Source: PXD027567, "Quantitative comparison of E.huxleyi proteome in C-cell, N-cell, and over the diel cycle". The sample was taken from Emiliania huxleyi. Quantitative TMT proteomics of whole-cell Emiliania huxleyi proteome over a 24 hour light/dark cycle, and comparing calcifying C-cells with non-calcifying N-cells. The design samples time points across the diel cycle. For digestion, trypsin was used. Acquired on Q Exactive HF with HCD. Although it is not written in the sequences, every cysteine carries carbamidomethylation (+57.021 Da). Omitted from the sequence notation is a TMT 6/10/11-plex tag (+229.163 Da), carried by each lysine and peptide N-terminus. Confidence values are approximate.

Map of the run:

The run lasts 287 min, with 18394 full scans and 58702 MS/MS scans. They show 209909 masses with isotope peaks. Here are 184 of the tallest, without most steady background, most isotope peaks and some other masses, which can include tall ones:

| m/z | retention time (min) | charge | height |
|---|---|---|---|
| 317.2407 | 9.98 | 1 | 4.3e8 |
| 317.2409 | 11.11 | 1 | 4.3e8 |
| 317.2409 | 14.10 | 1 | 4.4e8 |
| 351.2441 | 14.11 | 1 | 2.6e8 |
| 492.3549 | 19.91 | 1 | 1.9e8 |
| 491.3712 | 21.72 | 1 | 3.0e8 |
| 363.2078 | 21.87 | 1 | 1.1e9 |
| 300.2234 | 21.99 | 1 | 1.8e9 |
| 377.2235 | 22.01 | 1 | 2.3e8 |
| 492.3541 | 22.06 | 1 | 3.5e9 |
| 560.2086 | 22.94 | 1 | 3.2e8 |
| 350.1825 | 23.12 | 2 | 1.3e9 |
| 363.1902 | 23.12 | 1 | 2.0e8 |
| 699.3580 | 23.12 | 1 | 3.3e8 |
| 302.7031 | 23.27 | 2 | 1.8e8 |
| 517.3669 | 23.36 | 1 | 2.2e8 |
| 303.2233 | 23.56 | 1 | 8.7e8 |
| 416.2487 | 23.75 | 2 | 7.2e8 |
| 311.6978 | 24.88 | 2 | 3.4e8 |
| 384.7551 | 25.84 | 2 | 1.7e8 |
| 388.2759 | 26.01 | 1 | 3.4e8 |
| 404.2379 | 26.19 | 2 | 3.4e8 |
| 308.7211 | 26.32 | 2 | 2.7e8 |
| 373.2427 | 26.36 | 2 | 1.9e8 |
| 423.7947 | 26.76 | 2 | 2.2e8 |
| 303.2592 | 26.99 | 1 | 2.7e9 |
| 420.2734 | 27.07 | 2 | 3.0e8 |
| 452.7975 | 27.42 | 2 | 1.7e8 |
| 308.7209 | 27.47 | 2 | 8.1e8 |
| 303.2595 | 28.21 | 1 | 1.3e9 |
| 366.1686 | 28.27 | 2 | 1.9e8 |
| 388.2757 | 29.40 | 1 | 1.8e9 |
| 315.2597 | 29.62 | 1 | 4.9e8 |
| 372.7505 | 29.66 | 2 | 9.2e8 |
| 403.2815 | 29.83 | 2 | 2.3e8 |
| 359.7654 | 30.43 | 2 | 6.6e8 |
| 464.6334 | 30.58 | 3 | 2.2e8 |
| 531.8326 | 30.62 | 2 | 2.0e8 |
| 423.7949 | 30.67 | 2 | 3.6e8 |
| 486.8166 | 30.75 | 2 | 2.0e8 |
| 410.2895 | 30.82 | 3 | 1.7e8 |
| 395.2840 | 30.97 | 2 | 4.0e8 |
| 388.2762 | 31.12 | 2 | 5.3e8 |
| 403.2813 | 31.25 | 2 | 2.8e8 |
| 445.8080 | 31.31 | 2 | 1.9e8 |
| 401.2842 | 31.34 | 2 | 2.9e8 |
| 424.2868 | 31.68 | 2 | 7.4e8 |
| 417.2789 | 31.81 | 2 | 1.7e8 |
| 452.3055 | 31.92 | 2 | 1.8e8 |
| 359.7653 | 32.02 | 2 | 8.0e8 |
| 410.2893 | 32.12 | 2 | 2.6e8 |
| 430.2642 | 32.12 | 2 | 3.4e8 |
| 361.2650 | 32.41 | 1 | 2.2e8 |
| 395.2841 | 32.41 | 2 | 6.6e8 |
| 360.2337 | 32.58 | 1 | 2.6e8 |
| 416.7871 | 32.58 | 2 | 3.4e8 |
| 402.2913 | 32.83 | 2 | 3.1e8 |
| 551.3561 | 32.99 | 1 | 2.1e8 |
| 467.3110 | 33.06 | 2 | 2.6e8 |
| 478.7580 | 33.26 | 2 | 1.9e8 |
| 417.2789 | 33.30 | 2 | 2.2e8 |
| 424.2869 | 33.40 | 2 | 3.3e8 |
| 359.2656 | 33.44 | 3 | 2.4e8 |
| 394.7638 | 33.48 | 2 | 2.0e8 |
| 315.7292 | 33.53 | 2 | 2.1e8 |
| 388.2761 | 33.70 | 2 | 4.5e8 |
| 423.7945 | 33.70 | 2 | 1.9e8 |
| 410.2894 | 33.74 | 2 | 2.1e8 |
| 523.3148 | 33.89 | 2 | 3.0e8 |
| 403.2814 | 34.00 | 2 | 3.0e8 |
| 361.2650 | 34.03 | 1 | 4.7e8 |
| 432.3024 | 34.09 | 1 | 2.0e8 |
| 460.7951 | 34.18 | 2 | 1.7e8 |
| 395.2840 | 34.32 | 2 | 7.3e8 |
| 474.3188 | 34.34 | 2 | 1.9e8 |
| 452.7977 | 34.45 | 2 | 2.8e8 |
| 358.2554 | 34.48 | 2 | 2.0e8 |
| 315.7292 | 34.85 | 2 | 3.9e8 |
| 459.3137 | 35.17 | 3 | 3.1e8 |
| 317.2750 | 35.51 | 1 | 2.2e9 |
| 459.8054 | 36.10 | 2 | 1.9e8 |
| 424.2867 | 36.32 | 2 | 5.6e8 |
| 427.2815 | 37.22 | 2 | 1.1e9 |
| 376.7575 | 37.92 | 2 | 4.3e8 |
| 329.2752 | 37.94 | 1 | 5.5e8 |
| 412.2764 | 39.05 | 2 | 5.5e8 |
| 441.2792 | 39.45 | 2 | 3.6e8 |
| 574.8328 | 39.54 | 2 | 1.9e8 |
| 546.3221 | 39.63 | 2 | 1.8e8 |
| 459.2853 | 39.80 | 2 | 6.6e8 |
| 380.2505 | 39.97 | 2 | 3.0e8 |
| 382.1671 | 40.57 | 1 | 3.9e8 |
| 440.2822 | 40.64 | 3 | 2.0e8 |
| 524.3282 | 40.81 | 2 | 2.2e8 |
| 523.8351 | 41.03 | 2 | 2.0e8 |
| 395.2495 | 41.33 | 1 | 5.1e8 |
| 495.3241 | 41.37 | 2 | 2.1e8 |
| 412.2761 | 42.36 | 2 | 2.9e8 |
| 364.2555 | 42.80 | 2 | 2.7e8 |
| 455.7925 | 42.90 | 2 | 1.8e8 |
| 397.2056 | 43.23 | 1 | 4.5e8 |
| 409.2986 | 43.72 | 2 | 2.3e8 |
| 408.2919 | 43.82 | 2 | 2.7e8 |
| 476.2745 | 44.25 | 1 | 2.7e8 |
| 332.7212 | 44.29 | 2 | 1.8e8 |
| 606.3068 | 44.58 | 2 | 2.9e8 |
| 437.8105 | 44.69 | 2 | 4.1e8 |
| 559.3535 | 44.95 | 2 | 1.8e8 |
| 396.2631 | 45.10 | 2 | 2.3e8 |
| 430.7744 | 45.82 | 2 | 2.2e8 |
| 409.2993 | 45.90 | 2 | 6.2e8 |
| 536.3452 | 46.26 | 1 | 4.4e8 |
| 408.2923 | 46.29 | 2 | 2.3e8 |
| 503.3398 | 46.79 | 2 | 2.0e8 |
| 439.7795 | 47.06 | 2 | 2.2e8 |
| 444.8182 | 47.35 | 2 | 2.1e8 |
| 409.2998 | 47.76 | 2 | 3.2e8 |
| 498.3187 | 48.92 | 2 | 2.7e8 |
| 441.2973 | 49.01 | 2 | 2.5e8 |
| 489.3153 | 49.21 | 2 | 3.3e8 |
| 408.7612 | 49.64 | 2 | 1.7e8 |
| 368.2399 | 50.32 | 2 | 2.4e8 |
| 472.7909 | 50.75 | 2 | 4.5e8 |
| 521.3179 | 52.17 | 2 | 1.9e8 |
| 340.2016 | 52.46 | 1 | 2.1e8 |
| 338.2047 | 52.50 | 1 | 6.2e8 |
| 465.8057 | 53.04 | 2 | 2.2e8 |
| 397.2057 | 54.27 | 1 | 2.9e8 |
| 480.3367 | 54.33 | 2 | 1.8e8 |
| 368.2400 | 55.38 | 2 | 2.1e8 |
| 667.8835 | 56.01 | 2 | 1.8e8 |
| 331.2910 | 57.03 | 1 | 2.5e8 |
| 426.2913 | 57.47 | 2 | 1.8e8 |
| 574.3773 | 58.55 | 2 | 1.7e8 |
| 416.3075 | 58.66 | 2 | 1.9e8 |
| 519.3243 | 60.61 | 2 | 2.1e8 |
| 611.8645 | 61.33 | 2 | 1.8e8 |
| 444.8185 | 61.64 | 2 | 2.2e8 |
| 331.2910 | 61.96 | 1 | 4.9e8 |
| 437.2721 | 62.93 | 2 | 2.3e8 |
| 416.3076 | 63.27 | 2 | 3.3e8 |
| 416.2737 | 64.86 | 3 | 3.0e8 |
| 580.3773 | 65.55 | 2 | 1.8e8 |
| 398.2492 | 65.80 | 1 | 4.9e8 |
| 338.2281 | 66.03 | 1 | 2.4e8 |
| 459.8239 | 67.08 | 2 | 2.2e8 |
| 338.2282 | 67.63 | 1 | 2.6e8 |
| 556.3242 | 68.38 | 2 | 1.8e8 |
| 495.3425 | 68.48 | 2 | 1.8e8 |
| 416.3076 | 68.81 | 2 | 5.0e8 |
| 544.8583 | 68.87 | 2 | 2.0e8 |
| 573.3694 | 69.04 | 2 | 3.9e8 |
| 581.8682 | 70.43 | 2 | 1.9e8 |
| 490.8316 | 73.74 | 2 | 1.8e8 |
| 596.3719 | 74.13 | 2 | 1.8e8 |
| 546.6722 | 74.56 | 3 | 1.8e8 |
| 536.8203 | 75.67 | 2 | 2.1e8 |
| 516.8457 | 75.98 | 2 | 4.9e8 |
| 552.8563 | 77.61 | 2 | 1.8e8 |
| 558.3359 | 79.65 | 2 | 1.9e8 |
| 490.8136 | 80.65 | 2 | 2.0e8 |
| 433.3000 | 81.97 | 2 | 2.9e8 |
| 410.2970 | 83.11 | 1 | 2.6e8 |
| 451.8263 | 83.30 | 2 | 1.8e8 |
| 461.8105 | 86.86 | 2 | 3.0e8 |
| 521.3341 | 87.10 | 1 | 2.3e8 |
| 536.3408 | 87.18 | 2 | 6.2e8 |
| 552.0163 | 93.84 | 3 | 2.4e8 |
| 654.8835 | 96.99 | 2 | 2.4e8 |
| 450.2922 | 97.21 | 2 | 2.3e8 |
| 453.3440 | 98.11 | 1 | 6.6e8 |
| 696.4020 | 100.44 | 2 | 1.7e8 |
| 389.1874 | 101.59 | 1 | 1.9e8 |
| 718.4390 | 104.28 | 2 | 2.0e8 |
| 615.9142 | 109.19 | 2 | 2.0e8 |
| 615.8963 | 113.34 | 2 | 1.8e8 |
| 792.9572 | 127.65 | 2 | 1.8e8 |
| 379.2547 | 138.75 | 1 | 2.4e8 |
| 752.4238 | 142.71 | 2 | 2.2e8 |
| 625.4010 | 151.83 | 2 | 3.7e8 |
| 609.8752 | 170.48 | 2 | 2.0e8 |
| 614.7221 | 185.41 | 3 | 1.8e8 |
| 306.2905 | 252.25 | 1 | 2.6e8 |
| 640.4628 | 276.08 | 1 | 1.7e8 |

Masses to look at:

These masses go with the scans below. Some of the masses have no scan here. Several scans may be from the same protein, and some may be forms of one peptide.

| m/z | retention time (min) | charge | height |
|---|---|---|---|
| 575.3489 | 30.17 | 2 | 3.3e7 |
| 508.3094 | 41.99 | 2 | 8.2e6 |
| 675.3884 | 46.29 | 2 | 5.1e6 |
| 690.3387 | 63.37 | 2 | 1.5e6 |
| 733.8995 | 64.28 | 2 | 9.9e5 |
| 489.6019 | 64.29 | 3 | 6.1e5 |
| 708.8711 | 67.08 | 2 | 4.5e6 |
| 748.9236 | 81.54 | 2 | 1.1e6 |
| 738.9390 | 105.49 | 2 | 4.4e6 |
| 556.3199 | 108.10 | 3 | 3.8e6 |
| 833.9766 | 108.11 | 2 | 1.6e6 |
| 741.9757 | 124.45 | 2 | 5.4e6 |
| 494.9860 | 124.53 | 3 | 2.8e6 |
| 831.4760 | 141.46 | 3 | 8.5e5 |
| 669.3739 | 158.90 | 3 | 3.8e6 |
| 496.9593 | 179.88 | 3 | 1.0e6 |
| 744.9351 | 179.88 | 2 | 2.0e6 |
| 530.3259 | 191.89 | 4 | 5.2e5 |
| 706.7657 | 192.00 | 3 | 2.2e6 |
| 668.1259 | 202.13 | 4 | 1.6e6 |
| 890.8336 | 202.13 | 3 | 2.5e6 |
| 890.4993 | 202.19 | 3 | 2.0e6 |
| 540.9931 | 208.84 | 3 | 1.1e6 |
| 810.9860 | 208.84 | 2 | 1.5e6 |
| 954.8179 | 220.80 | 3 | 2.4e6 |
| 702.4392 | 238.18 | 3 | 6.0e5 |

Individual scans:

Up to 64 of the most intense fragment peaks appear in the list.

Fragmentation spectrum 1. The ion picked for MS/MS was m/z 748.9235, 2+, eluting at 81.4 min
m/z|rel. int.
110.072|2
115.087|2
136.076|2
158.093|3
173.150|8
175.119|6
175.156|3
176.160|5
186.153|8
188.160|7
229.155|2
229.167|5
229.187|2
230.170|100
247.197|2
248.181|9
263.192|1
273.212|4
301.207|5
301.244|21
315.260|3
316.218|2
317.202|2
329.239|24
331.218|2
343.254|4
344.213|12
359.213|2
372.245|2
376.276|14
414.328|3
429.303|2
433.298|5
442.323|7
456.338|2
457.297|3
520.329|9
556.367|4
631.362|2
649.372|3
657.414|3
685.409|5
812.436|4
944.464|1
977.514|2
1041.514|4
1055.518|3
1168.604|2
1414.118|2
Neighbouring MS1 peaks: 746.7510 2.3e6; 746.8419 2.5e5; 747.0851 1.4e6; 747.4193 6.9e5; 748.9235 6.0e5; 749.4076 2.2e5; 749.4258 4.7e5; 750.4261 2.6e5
Rank 1: VINEYESGK
Est. probability: 0.99
Fragment assignments:
- 136.076: Imm-Y
- 230.170: tag ion
- 301.244: a1
- 329.239: b1
- 376.276: y1
- 414.328: a2
- 433.298: y2
- 442.323: b2
- 520.329: y3
- 556.367: b3
- 631.362: y4-H2O
- 649.372: y4
- 657.414: a4
- 685.409: b4
- 812.436: y5
- 977.514: b6
- 1055.518: y7
- 1168.604: y8

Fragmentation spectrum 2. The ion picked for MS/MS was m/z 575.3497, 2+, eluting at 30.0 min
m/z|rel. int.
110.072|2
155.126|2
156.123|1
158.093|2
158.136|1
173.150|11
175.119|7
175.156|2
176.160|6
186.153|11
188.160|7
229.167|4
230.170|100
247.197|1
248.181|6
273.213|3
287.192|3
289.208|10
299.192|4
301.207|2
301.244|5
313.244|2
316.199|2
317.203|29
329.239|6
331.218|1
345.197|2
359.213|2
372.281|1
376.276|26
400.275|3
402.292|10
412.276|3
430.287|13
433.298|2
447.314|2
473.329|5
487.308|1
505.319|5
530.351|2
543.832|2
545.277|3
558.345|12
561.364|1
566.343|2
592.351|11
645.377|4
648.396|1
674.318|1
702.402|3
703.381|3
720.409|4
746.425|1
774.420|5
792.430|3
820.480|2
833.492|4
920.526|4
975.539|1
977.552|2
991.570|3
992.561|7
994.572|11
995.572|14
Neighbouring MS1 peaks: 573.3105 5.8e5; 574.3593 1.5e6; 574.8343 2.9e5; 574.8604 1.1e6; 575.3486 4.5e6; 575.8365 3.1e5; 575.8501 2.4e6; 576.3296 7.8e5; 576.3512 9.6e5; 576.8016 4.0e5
Rank 1: unknown

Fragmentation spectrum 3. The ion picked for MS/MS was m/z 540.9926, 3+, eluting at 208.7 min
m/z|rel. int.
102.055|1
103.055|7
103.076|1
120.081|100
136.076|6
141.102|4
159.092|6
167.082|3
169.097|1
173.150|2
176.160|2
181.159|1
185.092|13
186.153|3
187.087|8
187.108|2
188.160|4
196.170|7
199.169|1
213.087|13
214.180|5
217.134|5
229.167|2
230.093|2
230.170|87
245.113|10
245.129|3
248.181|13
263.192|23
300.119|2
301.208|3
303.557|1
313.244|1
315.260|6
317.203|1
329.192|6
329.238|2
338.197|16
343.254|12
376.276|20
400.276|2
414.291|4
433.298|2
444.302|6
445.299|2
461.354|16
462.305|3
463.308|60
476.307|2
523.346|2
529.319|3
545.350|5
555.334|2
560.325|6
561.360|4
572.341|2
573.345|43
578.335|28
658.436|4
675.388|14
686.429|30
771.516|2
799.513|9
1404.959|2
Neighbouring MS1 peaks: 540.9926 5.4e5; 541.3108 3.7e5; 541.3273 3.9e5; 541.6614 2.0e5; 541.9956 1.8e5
Rank 1: LTELLFPDSK
Est. probability: 0.99
Fragment assignments:
- 102.055: Imm-E
- 120.081: Imm-F
- 185.092: PD-CO internal
- 213.087: PD internal
- 217.134: FP-CO internal
- 230.170: tag ion
- 245.129: FP internal
- 300.119: PDS internal
- 315.260: a1
- 329.192: y4-H2O++
- 338.197: y4++
- 343.254: b1
- 376.276: y1
- 444.302: b2
- 445.299: y2-H2O
- 463.308: y2
- 545.350: a3
- 555.334: b3-H2O
- 560.325: y3-H2O
- 573.345: b3
- 578.335: y3
- 658.436: a4
- 675.388: y4
- 686.429: b4
- 771.516: a5
- 799.513: b5

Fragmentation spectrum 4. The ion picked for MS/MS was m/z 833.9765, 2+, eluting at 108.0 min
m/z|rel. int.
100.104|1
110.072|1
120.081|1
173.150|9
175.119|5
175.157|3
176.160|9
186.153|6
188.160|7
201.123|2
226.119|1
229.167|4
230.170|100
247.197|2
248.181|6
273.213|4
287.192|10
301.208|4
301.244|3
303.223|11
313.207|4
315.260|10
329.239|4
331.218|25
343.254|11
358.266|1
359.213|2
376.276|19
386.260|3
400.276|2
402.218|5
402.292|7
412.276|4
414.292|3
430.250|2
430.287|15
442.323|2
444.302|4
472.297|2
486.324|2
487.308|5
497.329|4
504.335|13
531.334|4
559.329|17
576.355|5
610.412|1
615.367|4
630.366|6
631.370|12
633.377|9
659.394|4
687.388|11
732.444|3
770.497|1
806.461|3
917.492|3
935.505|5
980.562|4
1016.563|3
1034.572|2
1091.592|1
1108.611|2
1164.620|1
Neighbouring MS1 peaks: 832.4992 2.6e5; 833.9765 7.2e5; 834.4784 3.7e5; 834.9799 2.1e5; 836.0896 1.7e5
Rank 1: TVEQFTVEQK
Est. probability: 0.99
Fragment assignments:
- 120.081: Imm-F
- 230.170: tag ion
- 303.223: a1
- 331.218: b1
- 358.266: y1-H2O
- 376.276: y1
- 402.292: a2
- 412.276: b2-H2O
- 430.287: b2
- 486.324: y2-H2O
- 487.308: y2-NH3
- 504.335: y2
- 531.334: a3
- 559.329: b3
- 615.367: y3-H2O
- 633.377: y3
- 659.394: a4
- 687.388: b4
- 732.444: y4
- 917.492: b6-H2O
- 935.505: b6
- 980.562: y6
- 1016.563: b7-H2O
- 1034.572: b7
- 1091.592: y7-NH3
- 1108.611: y7

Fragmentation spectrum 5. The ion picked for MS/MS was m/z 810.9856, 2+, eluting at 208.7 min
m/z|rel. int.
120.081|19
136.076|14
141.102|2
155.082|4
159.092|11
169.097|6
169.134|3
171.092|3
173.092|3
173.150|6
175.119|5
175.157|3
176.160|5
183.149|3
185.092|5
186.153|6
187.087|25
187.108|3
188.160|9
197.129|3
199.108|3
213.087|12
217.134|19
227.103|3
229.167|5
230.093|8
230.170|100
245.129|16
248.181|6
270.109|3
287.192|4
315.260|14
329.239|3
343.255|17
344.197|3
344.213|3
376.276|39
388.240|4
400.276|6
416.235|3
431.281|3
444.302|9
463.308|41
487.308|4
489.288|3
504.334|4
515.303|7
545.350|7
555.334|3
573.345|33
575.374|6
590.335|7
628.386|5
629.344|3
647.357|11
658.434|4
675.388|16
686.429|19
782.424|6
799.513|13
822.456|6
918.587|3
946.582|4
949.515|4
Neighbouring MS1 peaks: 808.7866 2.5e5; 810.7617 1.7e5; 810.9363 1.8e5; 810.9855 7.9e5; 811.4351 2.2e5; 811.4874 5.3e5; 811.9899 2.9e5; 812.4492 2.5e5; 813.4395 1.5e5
The same neutral mass as scan 3, at another charge and at about the same time. The peaks in common include that scan's b1, b2, b3, b4, b5, y1, y2 and y4.
Rank 1: LTELLFPDSK
Est. probability: 0.99
Fragment assignments:
- 120.081: Imm-F
- 230.170: tag ion
- 315.260: a1
- 343.255: b1
- 376.276: y1
- 444.302: b2
- 463.308: y2
- 545.350: a3
- 555.334: b3-H2O
- 573.345: b3
- 658.434: a4
- 675.388: y4
- 686.429: b4
- 799.513: b5
- 822.456: y5
- 918.587: a6
- 946.582: b6

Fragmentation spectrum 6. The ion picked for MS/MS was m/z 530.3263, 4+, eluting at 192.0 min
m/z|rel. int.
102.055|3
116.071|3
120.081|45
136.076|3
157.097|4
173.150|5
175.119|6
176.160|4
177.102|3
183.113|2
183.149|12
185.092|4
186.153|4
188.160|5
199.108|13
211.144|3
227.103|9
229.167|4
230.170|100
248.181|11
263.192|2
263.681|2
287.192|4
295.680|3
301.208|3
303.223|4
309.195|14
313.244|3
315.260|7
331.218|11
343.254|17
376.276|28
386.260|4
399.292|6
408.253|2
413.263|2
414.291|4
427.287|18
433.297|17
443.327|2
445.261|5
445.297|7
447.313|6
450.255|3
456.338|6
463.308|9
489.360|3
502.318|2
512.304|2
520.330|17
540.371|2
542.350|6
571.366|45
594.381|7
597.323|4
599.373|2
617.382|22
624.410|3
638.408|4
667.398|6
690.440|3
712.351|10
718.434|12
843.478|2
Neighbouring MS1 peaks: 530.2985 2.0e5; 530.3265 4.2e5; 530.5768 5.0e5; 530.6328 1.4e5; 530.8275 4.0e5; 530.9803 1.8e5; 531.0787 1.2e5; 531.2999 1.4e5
Rank 1: LLDFLSKPEPSGK
Est. probability: 0.99
Fragment assignments:
- 102.055: Imm-E
- 120.081: Imm-F
- 157.097: PS-CO internal
- 185.092: PS internal
- 199.108: PE-CO internal
- 227.103: PE internal
- 230.170: tag ion
- 309.195: y4++
- 315.260: a1
- 343.254: b1
- 376.276: y1
- 427.287: SK-H2O internal
- 433.297: y2
- 445.297: SK internal
- 456.338: b2
- 502.318: y3-H2O
- 520.330: y3
- 542.350: SKP internal
- 571.366: b3
- 599.373: y4-H2O
- 617.382: y4
- 638.408: b7++
- 690.440: a4
- 718.434: b4
- 843.478: y6

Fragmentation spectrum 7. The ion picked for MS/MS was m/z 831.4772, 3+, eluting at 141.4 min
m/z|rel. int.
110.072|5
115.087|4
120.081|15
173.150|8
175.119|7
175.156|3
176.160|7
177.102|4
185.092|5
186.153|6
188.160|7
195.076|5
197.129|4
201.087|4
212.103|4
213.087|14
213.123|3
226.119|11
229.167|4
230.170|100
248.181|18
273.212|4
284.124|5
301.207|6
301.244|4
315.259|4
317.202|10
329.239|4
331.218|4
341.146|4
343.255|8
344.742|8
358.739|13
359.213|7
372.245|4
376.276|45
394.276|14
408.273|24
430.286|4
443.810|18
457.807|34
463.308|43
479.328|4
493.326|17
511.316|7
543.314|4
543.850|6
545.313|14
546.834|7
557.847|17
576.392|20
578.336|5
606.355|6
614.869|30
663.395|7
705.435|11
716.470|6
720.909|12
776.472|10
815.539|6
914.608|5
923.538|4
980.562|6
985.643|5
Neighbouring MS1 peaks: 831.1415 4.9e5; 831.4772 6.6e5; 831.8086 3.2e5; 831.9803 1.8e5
Rank 1: EKVVAENPDAGFAEISK via the M+1 peak
Est. probability: 0.99
Fragment assignments:
- 120.081: Imm-F
- 185.092: PD-CO internal
- 201.087: AE internal
- 212.103: NP internal
- 213.087: PD internal
- 230.170: tag ion
- 284.124: PDA internal
- 331.218: a1
- 341.146: ENP internal
- 358.739: b2++
- 359.213: b1
- 376.276: y1
- 408.273: b3++
- 457.807: b4++
- 463.308: y2
- 493.326: b5++
- 557.847: b6++
- 576.392: y3
- 606.355: b7-NH3++
- 614.869: b7++
- 663.395: b8++
- 705.435: y4
- 716.470: b2
- 720.909: b9++
- 776.472: y5
- 815.539: b3
- 914.608: b4
- 923.538: y6
- 980.562: y7
- 985.643: b5

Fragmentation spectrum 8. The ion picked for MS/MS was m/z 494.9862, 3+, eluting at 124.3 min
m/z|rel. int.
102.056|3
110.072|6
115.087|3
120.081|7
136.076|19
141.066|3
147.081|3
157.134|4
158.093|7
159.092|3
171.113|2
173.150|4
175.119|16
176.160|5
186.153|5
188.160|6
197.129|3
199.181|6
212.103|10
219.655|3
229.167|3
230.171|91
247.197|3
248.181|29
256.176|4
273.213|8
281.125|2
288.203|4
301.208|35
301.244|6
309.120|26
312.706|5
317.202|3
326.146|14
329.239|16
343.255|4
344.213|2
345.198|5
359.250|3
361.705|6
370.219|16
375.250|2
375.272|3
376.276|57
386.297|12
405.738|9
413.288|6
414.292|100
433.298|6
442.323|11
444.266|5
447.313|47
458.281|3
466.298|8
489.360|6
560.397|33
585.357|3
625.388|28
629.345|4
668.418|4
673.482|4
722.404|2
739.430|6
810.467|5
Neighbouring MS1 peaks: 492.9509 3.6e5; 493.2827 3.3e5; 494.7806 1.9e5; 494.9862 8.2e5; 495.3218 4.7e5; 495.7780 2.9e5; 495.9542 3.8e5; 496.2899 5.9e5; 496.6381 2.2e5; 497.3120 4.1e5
Rank 1: AIPNNAIIAK
Est. probability: 0.99
Fragment assignments:
- 212.103: PN internal
- 230.171: tag ion
- 273.213: a1
- 301.208: b1
- 326.146: PNN internal
- 359.250: y1-NH3
- 376.276: y1
- 386.297: a2
- 414.292: b2
- 447.313: y2
- 560.397: y3
- 625.388: b4
- 673.482: y4
- 722.404: b5-NH3
- 739.430: b5
- 810.467: b6

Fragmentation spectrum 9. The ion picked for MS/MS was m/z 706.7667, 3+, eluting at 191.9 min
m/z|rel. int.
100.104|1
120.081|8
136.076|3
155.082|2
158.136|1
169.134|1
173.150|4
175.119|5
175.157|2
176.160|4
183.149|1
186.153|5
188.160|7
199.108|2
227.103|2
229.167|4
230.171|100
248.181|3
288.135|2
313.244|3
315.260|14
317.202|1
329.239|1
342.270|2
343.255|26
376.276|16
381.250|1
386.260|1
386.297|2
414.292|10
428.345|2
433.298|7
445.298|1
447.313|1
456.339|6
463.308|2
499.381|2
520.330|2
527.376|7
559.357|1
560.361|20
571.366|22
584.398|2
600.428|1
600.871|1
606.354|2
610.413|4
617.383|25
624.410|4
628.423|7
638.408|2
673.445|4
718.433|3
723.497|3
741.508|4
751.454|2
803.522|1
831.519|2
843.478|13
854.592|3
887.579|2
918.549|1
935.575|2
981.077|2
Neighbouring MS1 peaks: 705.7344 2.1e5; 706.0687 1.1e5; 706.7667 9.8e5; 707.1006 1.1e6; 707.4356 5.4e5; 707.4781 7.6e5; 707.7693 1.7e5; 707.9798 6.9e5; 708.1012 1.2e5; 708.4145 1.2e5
Same neutral mass as scan 6, at another charge and at about the same time. The peaks in common include scan 6's b3, b4, b7++, y1, y2, y3, y4 and y6.
Rank 1: LLDFLSKPEPSGK
Est. probability: 0.99
Fragment assignments:
- 120.081: Imm-F
- 230.171: tag ion
- 315.260: a1
- 343.255: b1
- 376.276: y1
- 428.345: a2
- 433.298: y2
- 456.339: b2
- 520.330: y3
- 571.366: b3
- 600.871: y7++
- 617.383: y4
- 638.408: b7++
- 718.433: b4
- 751.454: b9++
- 803.522: a5
- 831.519: b5
- 843.478: y6
- 918.549: b6

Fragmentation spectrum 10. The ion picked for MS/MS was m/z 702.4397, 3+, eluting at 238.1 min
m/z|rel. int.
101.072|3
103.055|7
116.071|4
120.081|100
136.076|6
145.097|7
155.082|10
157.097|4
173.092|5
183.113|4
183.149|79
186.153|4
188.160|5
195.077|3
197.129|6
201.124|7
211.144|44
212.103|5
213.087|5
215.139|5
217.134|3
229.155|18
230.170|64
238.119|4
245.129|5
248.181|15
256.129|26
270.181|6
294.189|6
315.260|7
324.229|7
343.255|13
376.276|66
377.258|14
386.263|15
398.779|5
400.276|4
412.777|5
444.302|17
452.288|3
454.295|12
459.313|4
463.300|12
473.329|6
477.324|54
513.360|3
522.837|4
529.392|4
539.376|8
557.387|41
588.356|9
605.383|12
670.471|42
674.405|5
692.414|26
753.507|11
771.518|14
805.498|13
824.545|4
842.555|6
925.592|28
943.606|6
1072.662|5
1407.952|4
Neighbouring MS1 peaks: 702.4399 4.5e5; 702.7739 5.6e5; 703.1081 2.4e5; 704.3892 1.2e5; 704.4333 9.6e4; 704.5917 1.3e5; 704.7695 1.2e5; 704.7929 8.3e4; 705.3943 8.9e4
Rank 1: LTLLTATFPILSQTK
Est. probability: 0.99
Fragment assignments:
- 101.072: Imm-Q
- 120.081: Imm-F
- 145.097: TA-CO internal
- 155.082: TA-H2O internal
- 173.092: TA internal
- 183.113: LS-H2O internal
- 183.149: PI-CO internal
- 197.129: TL-H2O internal
- 201.124: LS internal
- 211.144: PI internal
- 215.139: TL internal
- 217.134: FP-CO internal
- 230.170: tag ion
- 245.129: FP internal
- 294.189: y3-H2O++
- 315.260: a1
- 324.229: PIL internal
- 343.255: b1
- 376.276: y1
- 444.302: b2
- 459.313: y2-H2O
- 477.324: y2
- 529.392: a3
- 539.376: b3-H2O
- 557.387: b3
- 588.356: y3-NH3
- 605.383: y3
- 670.471: b4
- 674.405: y4-H2O
- 692.414: y4
- 753.507: b5-H2O
- 771.518: b5
- 805.498: y5
- 824.545: b6-H2O
- 842.555: b6
- 925.592: b7-H2O
- 943.606: b7
- 1072.662: b8-H2O

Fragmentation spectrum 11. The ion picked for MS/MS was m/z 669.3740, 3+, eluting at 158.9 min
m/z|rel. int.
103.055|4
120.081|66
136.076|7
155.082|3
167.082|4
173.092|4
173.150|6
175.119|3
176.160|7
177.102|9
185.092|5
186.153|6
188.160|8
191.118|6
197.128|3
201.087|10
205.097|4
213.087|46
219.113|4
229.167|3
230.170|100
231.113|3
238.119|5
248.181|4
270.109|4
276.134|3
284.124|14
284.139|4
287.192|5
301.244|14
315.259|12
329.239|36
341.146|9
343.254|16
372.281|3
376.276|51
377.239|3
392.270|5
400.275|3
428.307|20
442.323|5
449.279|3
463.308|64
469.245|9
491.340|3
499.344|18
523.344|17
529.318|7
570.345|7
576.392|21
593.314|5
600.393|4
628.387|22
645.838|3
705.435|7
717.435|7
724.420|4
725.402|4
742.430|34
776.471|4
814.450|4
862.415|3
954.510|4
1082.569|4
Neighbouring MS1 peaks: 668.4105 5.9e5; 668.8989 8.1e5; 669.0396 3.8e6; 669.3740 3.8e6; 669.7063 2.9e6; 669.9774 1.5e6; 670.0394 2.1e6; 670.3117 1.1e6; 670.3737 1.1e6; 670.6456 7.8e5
Rank 1: VVAENPDAGFAEISK via the M+1 peak
Est. probability: 0.99
Fragment assignments:
- 120.081: Imm-F
- 173.092: AE-CO internal
- 177.102: GF-CO internal
- 185.092: PD-CO internal
- 191.118: FA-CO internal
- 201.087: AE internal
- 205.097: GF internal
- 213.087: PD internal
- 219.113: FA internal
- 230.170: tag ion
- 276.134: AGF internal
- 284.124: PDA internal
- 301.244: a1
- 329.239: b1
- 341.146: ENP internal
- 376.276: y1
- 428.307: b2
- 463.308: y2
- 499.344: b3
- 576.392: y3
- 600.393: a4
- 628.387: b4
- 705.435: y4
- 724.420: b5-H2O
- 725.402: b5-NH3
- 742.430: b5
- 776.471: y5
- 954.510: b7
- 1082.569: b9

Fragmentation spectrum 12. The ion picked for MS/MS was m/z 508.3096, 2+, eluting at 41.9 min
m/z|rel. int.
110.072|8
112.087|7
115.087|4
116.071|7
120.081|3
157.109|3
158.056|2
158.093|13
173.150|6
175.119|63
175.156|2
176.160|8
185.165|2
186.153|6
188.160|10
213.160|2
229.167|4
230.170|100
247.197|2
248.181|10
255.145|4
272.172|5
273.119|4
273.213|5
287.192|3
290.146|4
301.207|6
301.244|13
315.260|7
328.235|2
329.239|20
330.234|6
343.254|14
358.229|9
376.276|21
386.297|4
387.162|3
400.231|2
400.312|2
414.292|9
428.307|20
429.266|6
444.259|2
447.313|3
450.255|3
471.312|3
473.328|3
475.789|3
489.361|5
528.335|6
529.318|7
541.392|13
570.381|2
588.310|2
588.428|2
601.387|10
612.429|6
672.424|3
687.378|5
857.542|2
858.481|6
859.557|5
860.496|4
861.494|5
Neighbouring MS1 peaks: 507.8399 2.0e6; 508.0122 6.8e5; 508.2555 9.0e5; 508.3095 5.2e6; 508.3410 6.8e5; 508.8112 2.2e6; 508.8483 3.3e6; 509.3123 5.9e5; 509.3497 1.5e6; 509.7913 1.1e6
Rank 1: VVLANDR
Est. probability: 0.85
Next best: anything else [0.15]
Fragment assignments:
- 112.087: Imm-R-NH3
- 157.109: y1-H2O
- 158.093: y1-NH3
- 175.119: y1
- 230.170: tag ion
- 273.119: y2-NH3
- 290.146: y2
- 301.244: a1
- 329.239: b1
- 387.162: y3-NH3
- 400.312: a2
- 428.307: b2
- 541.392: b3
- 588.310: y5
- 612.429: b4
- 687.378: y6

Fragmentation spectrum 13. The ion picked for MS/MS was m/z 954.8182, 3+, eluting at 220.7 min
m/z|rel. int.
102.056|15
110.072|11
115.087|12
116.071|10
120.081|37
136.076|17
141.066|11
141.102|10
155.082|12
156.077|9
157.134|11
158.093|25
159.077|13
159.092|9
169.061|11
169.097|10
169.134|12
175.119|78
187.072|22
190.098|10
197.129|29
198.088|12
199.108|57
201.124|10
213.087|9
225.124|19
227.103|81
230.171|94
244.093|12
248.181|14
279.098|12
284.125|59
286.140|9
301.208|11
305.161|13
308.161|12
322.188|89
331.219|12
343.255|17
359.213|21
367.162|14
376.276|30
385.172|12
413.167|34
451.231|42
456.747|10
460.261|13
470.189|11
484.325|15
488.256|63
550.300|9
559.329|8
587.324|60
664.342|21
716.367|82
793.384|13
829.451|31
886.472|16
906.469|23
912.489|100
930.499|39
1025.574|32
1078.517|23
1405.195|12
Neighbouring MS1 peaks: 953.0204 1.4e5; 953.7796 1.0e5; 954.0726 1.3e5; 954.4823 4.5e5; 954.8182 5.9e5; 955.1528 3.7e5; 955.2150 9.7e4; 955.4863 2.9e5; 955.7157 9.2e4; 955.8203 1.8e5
Rank 1: EEVELTIPEGEGSALGDIENVEFR via the M+1 peak
Est. probability: 0.99
Fragment assignments:
- 102.056: Imm-E
- 120.081: Imm-F
- 141.066: SA-H2O internal
- 158.093: y1-NH3
- 159.077: SA internal
- 169.061: EG-H2O internal
- 175.119: y1
- 187.072: EG internal
- 199.108: PE-CO internal
- 227.103: PE internal
- 230.171: tag ion
- 244.093: EN internal
- 284.125: PEG internal
- 286.140: LGD internal
- 305.161: y2-NH3
- 322.188: y2
- 331.219: a1
- 359.213: b1
- 413.167: PEGE internal
- 451.231: y3
- 460.261: a2
- 470.189: PEGEG internal
- 488.256: b2
- 550.300: y4
- 559.329: a3
- 587.324: b3
- 664.342: y5
- 716.367: b4
- 793.384: y6
- 829.451: b5
- 906.469: y7
- 912.489: b6-H2O
- 930.499: b6
- 1025.574: b7-H2O
- 1078.517: y9

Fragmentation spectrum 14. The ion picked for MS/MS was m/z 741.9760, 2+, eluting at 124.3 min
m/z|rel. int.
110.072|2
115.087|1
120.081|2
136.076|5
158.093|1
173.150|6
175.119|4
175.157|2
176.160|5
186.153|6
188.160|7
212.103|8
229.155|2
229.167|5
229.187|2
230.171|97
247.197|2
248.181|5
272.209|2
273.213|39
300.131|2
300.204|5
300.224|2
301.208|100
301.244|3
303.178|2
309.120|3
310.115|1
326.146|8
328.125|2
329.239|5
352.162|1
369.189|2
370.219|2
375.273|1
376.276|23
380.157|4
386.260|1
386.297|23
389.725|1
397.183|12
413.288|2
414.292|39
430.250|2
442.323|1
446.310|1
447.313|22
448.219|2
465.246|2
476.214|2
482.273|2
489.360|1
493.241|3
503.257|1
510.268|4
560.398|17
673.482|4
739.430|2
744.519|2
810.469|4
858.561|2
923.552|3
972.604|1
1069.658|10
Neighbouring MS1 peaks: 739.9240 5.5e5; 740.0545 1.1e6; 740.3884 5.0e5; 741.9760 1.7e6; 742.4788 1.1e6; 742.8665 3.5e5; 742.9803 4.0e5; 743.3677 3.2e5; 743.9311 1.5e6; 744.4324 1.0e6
The same neutral mass as scan 8, at another charge and at about the same time. The peaks in common include scan 8's b1, b2, b5, b6, y1, y2, y3 and y4.
Rank 1: AIPNNAIIAK
Est. probability: 0.99
Fragment assignments:
- 212.103: PN internal
- 230.171: tag ion
- 273.213: a1
- 300.131: NNA internal
- 301.208: b1
- 326.146: PNN internal
- 376.276: y1
- 386.297: a2
- 397.183: PNNA internal
- 414.292: b2
- 447.313: y2
- 510.268: PNNAI internal
- 560.398: y3
- 673.482: y4
- 739.430: b5
- 744.519: y5
- 810.469: b6
- 858.561: y6
- 923.552: b7
- 972.604: y7
- 1069.658: y8

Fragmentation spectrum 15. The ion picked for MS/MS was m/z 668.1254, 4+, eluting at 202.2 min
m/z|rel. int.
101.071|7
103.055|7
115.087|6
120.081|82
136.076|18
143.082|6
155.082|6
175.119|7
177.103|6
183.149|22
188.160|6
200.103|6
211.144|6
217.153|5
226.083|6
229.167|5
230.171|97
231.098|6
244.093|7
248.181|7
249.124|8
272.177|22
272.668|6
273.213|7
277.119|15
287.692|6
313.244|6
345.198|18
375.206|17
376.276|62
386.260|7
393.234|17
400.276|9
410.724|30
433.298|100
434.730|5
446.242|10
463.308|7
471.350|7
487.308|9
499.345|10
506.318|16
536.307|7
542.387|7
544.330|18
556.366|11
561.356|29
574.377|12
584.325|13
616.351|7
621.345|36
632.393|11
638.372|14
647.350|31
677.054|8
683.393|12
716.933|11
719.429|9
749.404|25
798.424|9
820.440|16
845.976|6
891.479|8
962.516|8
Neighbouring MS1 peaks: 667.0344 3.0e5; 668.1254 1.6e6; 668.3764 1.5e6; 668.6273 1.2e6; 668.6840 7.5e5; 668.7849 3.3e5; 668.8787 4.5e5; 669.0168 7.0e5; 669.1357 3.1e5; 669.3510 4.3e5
Rank 1: YLDQAAALKEEFEAAQGK
Est. probability: 0.99
Fragment assignments:
- 101.071: Imm-Q
- 115.087: AA-CO internal
- 120.081: Imm-F
- 136.076: Imm-Y
- 143.082: AA internal
- 200.103: QA internal
- 217.153: y2++
- 230.171: tag ion
- 244.093: DQ internal
- 249.124: EF-CO internal
- 272.668: y3-NH3++
- 277.119: EF internal
- 376.276: y1
- 393.234: b1
- 433.298: y2
- 471.350: LK internal
- 487.308: KE internal
- 506.318: b2
- 542.387: ALK internal
- 544.330: y3-NH3
- 561.356: y3
- 616.351: KEE internal
- 621.345: b3
- 632.393: y4
- 716.933: b9++
- 749.404: b4
- 820.440: b5
- 845.976: b11++
- 891.479: b6
- 962.516: b7

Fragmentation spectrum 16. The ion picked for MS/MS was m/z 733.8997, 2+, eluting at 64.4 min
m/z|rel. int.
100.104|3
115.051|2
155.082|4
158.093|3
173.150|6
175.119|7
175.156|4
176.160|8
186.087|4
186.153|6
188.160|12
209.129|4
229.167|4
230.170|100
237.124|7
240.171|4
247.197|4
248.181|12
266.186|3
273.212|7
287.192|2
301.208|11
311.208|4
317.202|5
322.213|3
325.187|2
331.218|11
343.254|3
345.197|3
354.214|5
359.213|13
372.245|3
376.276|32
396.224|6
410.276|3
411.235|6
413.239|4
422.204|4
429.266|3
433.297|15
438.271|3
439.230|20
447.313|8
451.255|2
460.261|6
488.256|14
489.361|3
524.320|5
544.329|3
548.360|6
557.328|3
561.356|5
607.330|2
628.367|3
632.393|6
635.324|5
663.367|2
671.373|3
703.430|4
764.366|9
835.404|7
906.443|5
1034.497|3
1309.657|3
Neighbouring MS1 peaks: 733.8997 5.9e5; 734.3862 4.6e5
Relative to scan 15, the neutral mass is about 1202.69 Da lighter. The peaks in common include scan 15's y1, y2, y3 and y4.
Rank 1: EEFEAAQGK
Est. probability: 0.99
Fragment assignments:
- 230.170: tag ion
- 331.218: a1
- 359.213: b1
- 376.276: y1
- 433.297: y2
- 460.261: a2
- 488.256: b2
- 544.329: y3-NH3
- 561.356: y3
- 607.330: a3
- 632.393: y4
- 635.324: b3
- 703.430: y5
- 764.366: b4
- 835.404: b5
- 906.443: b6
- 1034.497: b7

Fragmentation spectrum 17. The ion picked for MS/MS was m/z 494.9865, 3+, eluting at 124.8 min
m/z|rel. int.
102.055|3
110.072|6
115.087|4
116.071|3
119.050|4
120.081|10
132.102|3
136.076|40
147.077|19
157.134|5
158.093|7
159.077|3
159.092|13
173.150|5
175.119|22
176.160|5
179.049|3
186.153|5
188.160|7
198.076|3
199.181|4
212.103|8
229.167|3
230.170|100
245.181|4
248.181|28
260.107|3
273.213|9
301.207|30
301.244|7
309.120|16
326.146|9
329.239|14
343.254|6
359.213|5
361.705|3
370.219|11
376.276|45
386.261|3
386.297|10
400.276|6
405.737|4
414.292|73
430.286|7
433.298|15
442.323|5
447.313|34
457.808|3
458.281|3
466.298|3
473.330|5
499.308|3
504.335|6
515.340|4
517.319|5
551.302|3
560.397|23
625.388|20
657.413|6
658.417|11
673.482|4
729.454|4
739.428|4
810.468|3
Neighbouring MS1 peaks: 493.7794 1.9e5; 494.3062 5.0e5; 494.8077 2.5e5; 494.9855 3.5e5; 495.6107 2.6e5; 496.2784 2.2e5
The same neutral mass as scan 14, in a different charge state. Shared peaks include scan 14's b1, b2, b5, b6, y1, y2, y3 and y4.
Rank 1: AIPNNAIIAK
Est. probability: 0.99
Fragment assignments:
- 230.170: tag ion
- 273.213: a1
- 301.207: b1
- 326.146: PNN internal
- 376.276: y1
- 386.297: a2
- 414.292: b2
- 430.286: y2-NH3
- 447.313: y2
- 560.397: y3
- 625.388: b4
- 673.482: y4
- 739.428: b5
- 810.468: b6

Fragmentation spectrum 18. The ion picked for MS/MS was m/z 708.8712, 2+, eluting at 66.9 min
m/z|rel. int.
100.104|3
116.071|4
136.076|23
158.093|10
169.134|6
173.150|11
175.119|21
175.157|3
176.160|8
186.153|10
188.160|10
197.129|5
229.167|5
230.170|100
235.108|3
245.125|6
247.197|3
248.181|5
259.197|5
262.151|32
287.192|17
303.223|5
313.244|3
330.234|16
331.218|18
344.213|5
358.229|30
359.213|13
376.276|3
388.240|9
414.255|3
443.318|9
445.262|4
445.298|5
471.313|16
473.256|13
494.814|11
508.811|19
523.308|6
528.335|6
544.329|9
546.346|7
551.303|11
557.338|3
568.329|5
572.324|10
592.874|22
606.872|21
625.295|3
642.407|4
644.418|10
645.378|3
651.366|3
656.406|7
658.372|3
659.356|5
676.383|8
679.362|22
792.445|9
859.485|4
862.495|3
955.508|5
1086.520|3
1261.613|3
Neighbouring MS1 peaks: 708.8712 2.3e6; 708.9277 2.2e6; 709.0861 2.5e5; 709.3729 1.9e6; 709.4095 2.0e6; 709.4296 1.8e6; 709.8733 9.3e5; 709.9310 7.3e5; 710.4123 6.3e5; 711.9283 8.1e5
Rank 1: TGYQLYAESR
Est. probability: 0.99
Fragment assignments:
- 136.076: Imm-Y
- 158.093: y1-NH3
- 175.119: y1
- 230.170: tag ion
- 245.125: y2-NH3
- 262.151: y2
- 303.223: a1
- 331.218: b1
- 388.240: b2
- 523.308: a3
- 551.303: b3
- 625.295: y5
- 651.366: a4
- 679.362: b4
- 792.445: b5
- 955.508: b6
- 1086.520: y9

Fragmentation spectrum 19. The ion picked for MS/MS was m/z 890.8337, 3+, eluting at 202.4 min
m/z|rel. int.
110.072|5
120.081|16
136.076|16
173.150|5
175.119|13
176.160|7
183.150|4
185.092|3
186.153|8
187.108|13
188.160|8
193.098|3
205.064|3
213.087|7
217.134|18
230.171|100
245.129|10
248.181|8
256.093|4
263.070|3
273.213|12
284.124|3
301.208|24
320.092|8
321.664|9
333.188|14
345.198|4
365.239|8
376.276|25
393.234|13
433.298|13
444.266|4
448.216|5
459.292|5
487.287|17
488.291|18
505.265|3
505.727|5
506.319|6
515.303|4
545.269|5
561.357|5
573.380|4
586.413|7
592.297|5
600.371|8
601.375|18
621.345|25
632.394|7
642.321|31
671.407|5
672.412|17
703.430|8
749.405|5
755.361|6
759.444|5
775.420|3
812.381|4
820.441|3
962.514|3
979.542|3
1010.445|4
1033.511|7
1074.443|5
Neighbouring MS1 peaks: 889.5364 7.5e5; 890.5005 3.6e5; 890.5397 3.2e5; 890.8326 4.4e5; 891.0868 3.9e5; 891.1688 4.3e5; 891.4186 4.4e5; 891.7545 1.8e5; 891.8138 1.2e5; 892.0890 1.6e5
Rank 1: YLDQAAALKEEFEAAQGK via the M+1 peak
Est. probability: 0.99
Fragment assignments:
- 120.081: Imm-F
- 136.076: Imm-Y
- 230.171: tag ion
- 365.239: a1
- 376.276: y1
- 393.234: b1
- 433.298: y2
- 506.319: b2
- 561.357: y3
- 621.345: b3
- 632.394: y4
- 703.430: y5
- 749.405: b4
- 820.441: b5
- 962.514: b7
- 979.542: y7

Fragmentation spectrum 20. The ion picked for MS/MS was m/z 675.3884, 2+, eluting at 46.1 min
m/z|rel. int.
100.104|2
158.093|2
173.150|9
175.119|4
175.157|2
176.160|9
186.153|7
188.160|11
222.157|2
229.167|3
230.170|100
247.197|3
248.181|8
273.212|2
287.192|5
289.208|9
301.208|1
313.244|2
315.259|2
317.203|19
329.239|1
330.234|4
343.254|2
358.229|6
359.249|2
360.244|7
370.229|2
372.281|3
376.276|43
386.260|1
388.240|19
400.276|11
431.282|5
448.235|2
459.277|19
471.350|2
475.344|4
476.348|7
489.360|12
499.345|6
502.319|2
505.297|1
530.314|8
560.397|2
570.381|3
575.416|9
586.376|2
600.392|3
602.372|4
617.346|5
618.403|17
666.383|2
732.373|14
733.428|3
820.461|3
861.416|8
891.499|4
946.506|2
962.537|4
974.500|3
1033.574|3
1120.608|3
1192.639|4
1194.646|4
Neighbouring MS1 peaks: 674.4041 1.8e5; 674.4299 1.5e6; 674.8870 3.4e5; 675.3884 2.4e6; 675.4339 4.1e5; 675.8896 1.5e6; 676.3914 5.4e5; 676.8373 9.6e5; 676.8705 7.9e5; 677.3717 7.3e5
Rank 1: SAAASDELK
Est. probability: 0.99
Fragment assignments:
- 230.170: tag ion
- 289.208: a1
- 317.203: b1
- 359.249: y1-NH3
- 360.244: a2
- 370.229: b2-H2O
- 376.276: y1
- 388.240: b2
- 431.282: a3
- 459.277: b3
- 471.350: y2-H2O
- 489.360: y2
- 502.319: a4
- 530.314: b4
- 600.392: y3-H2O
- 617.346: b5
- 618.403: y3
- 666.383: prec-H2O++
- 732.373: b6
- 733.428: y4
- 820.461: y5
- 861.416: b7
- 891.499: y6
- 946.506: a8
- 962.537: y7
- 974.500: b8
- 1033.574: y8

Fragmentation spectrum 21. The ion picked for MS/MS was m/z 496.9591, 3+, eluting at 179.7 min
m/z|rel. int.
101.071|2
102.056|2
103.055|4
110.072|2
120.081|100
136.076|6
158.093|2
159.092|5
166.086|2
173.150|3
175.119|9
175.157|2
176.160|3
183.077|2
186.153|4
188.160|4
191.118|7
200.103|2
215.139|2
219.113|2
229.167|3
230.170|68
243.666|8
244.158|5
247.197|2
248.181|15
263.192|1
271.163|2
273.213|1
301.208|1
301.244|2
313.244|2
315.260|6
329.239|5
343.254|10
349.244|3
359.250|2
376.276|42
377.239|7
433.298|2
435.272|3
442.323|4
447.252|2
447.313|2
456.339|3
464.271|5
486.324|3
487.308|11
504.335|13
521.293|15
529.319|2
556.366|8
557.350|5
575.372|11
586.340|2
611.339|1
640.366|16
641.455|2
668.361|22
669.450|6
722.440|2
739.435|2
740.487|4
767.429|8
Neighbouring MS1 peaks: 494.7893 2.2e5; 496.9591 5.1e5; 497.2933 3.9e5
Rank 1: FSGFVFAQK
Est. probability: 0.99
Fragment assignments:
- 101.071: Imm-Q
- 120.081: Imm-F
- 191.118: FA-CO internal
- 200.103: AQ internal
- 219.113: FA internal
- 230.170: tag ion
- 244.158: y2-NH3++
- 349.244: a1
- 359.250: y1-NH3
- 376.276: y1
- 377.239: b1
- 464.271: b2
- 486.324: y2-H2O
- 487.308: y2-NH3
- 504.335: y2
- 521.293: b3
- 575.372: y3
- 640.366: a4
- 668.361: b4
- 722.440: y4
- 739.435: a5
- 767.429: b5

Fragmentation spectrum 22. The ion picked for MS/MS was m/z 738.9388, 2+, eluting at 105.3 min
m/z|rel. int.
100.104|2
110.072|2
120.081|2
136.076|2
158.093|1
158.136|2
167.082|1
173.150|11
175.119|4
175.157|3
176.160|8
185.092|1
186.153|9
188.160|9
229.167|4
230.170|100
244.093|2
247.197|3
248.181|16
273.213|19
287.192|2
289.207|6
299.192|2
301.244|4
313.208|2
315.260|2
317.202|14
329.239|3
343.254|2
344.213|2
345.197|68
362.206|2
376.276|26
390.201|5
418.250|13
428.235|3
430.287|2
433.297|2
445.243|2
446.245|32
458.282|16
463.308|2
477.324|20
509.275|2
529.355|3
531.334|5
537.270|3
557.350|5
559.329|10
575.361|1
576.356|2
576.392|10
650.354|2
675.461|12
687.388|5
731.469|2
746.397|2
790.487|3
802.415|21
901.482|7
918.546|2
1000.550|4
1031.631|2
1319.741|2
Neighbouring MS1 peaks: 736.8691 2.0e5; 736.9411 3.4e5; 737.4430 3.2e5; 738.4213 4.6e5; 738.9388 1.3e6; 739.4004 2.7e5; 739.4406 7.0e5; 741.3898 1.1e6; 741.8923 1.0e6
Rank 1: SEIQDVVTK
Est. probability: 0.99
Fragment assignments:
- 230.170: tag ion
- 289.207: a1
- 317.202: b1
- 376.276: y1
- 418.250: a2
- 428.235: b2-H2O
- 446.245: b2
- 477.324: y2
- 531.334: a3
- 559.329: b3
- 576.392: y3
- 675.461: y4
- 687.388: b4
- 790.487: y5
- 802.415: b5
- 901.482: b6
- 918.546: y6
- 1000.550: b7
- 1031.631: y7

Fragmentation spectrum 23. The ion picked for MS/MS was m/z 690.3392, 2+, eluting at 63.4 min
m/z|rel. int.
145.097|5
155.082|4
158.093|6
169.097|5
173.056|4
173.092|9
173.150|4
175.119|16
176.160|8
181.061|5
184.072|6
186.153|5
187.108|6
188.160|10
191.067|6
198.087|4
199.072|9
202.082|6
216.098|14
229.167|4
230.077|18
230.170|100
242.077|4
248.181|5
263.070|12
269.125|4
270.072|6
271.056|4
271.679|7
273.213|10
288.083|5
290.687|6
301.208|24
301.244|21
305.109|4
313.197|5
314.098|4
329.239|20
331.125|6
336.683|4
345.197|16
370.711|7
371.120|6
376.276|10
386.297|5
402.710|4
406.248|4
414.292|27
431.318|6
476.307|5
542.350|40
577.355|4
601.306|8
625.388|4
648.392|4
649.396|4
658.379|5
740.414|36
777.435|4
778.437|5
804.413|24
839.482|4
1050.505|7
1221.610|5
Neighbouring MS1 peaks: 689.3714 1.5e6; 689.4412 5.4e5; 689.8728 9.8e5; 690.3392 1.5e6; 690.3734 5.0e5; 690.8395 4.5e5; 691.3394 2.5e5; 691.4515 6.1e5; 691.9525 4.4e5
Rank 1: ALQM[Oxidation]DVATNDG
Est. probability: 0.80
Next best: anything else [0.20]
Fragment assignments:
- 173.056: y2-H2O
- 191.067: y2
- 230.170: tag ion
- 273.213: a1
- 288.083: y3-NH3
- 301.208: b1
- 305.109: y3
- 331.125: TND internal
- 386.297: a2
- 414.292: b2
- 542.350: b3
- 625.388: b4-CH4SO
- 740.414: b5-CH4SO
- 804.413: b5
- 839.482: b6-CH4SO

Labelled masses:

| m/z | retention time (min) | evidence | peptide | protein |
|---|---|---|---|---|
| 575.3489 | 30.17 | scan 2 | no label | - |
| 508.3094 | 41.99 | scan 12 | VVLANDR | Uncharacterized protein (R1B540) |
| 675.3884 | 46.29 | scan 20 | SAAASDELK | HMG box domain-containing protein (A0A7S3WLN6) |
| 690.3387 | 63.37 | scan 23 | ALQM[Oxidation]DVATNDG (uncertain) | Uncharacterized protein (R1B540), if the peptide is right |
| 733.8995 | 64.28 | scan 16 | EEFEAAQGK | HMG box domain-containing protein (A0A7S3WLN6) |
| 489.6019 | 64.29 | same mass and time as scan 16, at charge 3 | EEFEAAQGK | HMG box domain-containing protein (A0A7S3WLN6) |
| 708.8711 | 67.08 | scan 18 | TGYQLYAESR | HMG box domain-containing protein (A0A7S3WLN6) |
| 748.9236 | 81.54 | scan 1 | VINEYESGK | HTH cro/C1-type domain-containing protein (R1G0C0) |
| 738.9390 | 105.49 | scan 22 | SEIQDVVTK | Uncharacterized protein (R1B540) |
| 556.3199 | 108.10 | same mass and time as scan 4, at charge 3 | TVEQFTVEQK | HMG box domain-containing protein (A0A7S3WLN6) |
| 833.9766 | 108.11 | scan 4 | TVEQFTVEQK | HMG box domain-containing protein (A0A7S3WLN6) |
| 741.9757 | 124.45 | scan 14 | AIPNNAIIAK | HTH cro/C1-type domain-containing protein (R1G0C0) |
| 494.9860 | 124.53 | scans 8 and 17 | AIPNNAIIAK | HTH cro/C1-type domain-containing protein (R1G0C0) |
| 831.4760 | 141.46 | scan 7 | EKVVAENPDAGFAEISK via the M+1 peak | HMG box domain-containing protein (A0A7S3WLN6) |
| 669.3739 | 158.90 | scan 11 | VVAENPDAGFAEISK via the M+1 peak | HMG box domain-containing protein (A0A7S3WLN6) |
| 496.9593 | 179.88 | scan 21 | FSGFVFAQK | HMG box domain-containing protein (A0A7S3WLN6) |
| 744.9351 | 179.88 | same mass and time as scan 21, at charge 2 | FSGFVFAQK | HMG box domain-containing protein (A0A7S3WLN6) |
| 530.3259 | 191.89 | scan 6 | LLDFLSKPEPSGK | HMG box domain-containing protein (A0A7S3WLN6) |
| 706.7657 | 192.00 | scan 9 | LLDFLSKPEPSGK | HMG box domain-containing protein (A0A7S3WLN6) |
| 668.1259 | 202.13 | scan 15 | YLDQAAALKEEFEAAQGK | HMG box domain-containing protein (A0A7S3WLN6) |
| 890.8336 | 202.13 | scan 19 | YLDQAAALKEEFEAAQGK via the M+1 peak | HMG box domain-containing protein (A0A7S3WLN6) |
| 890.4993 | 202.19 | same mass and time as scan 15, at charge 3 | YLDQAAALKEEFEAAQGK | HMG box domain-containing protein (A0A7S3WLN6) |
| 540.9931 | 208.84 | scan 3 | LTELLFPDSK | Uncharacterized protein (R1B540) |
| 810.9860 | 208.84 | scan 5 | LTELLFPDSK | Uncharacterized protein (R1B540) |
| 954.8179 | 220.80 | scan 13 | EEVELTIPEGEGSALGDIENVEFR via the M+1 peak | HMG box domain-containing protein (A0A7S3WLN6) |
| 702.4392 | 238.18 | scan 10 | LTLLTATFPILSQTK | Uncharacterized protein (R1B540) |

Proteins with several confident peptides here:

- Scans 1, 8, 14 and 17: 2 peptides of HTH cro/C1-type domain-containing protein (EMIHUDRAFT_439923, R1G0C0). These scans cover residues 94-112 of its 127 residues.
- Scans 3, 5, 10, 12 and 22: 4 peptides of Uncharacterized protein (EMIHUDRAFT_363991, R1B540). These scans cover residues 44-53, 66-72, 85-93 and 112-126 of its 143 residues. Scan 23 may belong here too.
- Scans 4, 6, 7, 9, 11, 13, 15, 16, 18, 19, 20 and 21: 10 peptides of HMG box domain-containing protein (EHUX00137_LOCUS27132, A0A7S3WLN6). These scans cover residues 25-58, 62-70, 93-101, 142-154, 194-203, 205-221 and 238-255 of its 288 residues.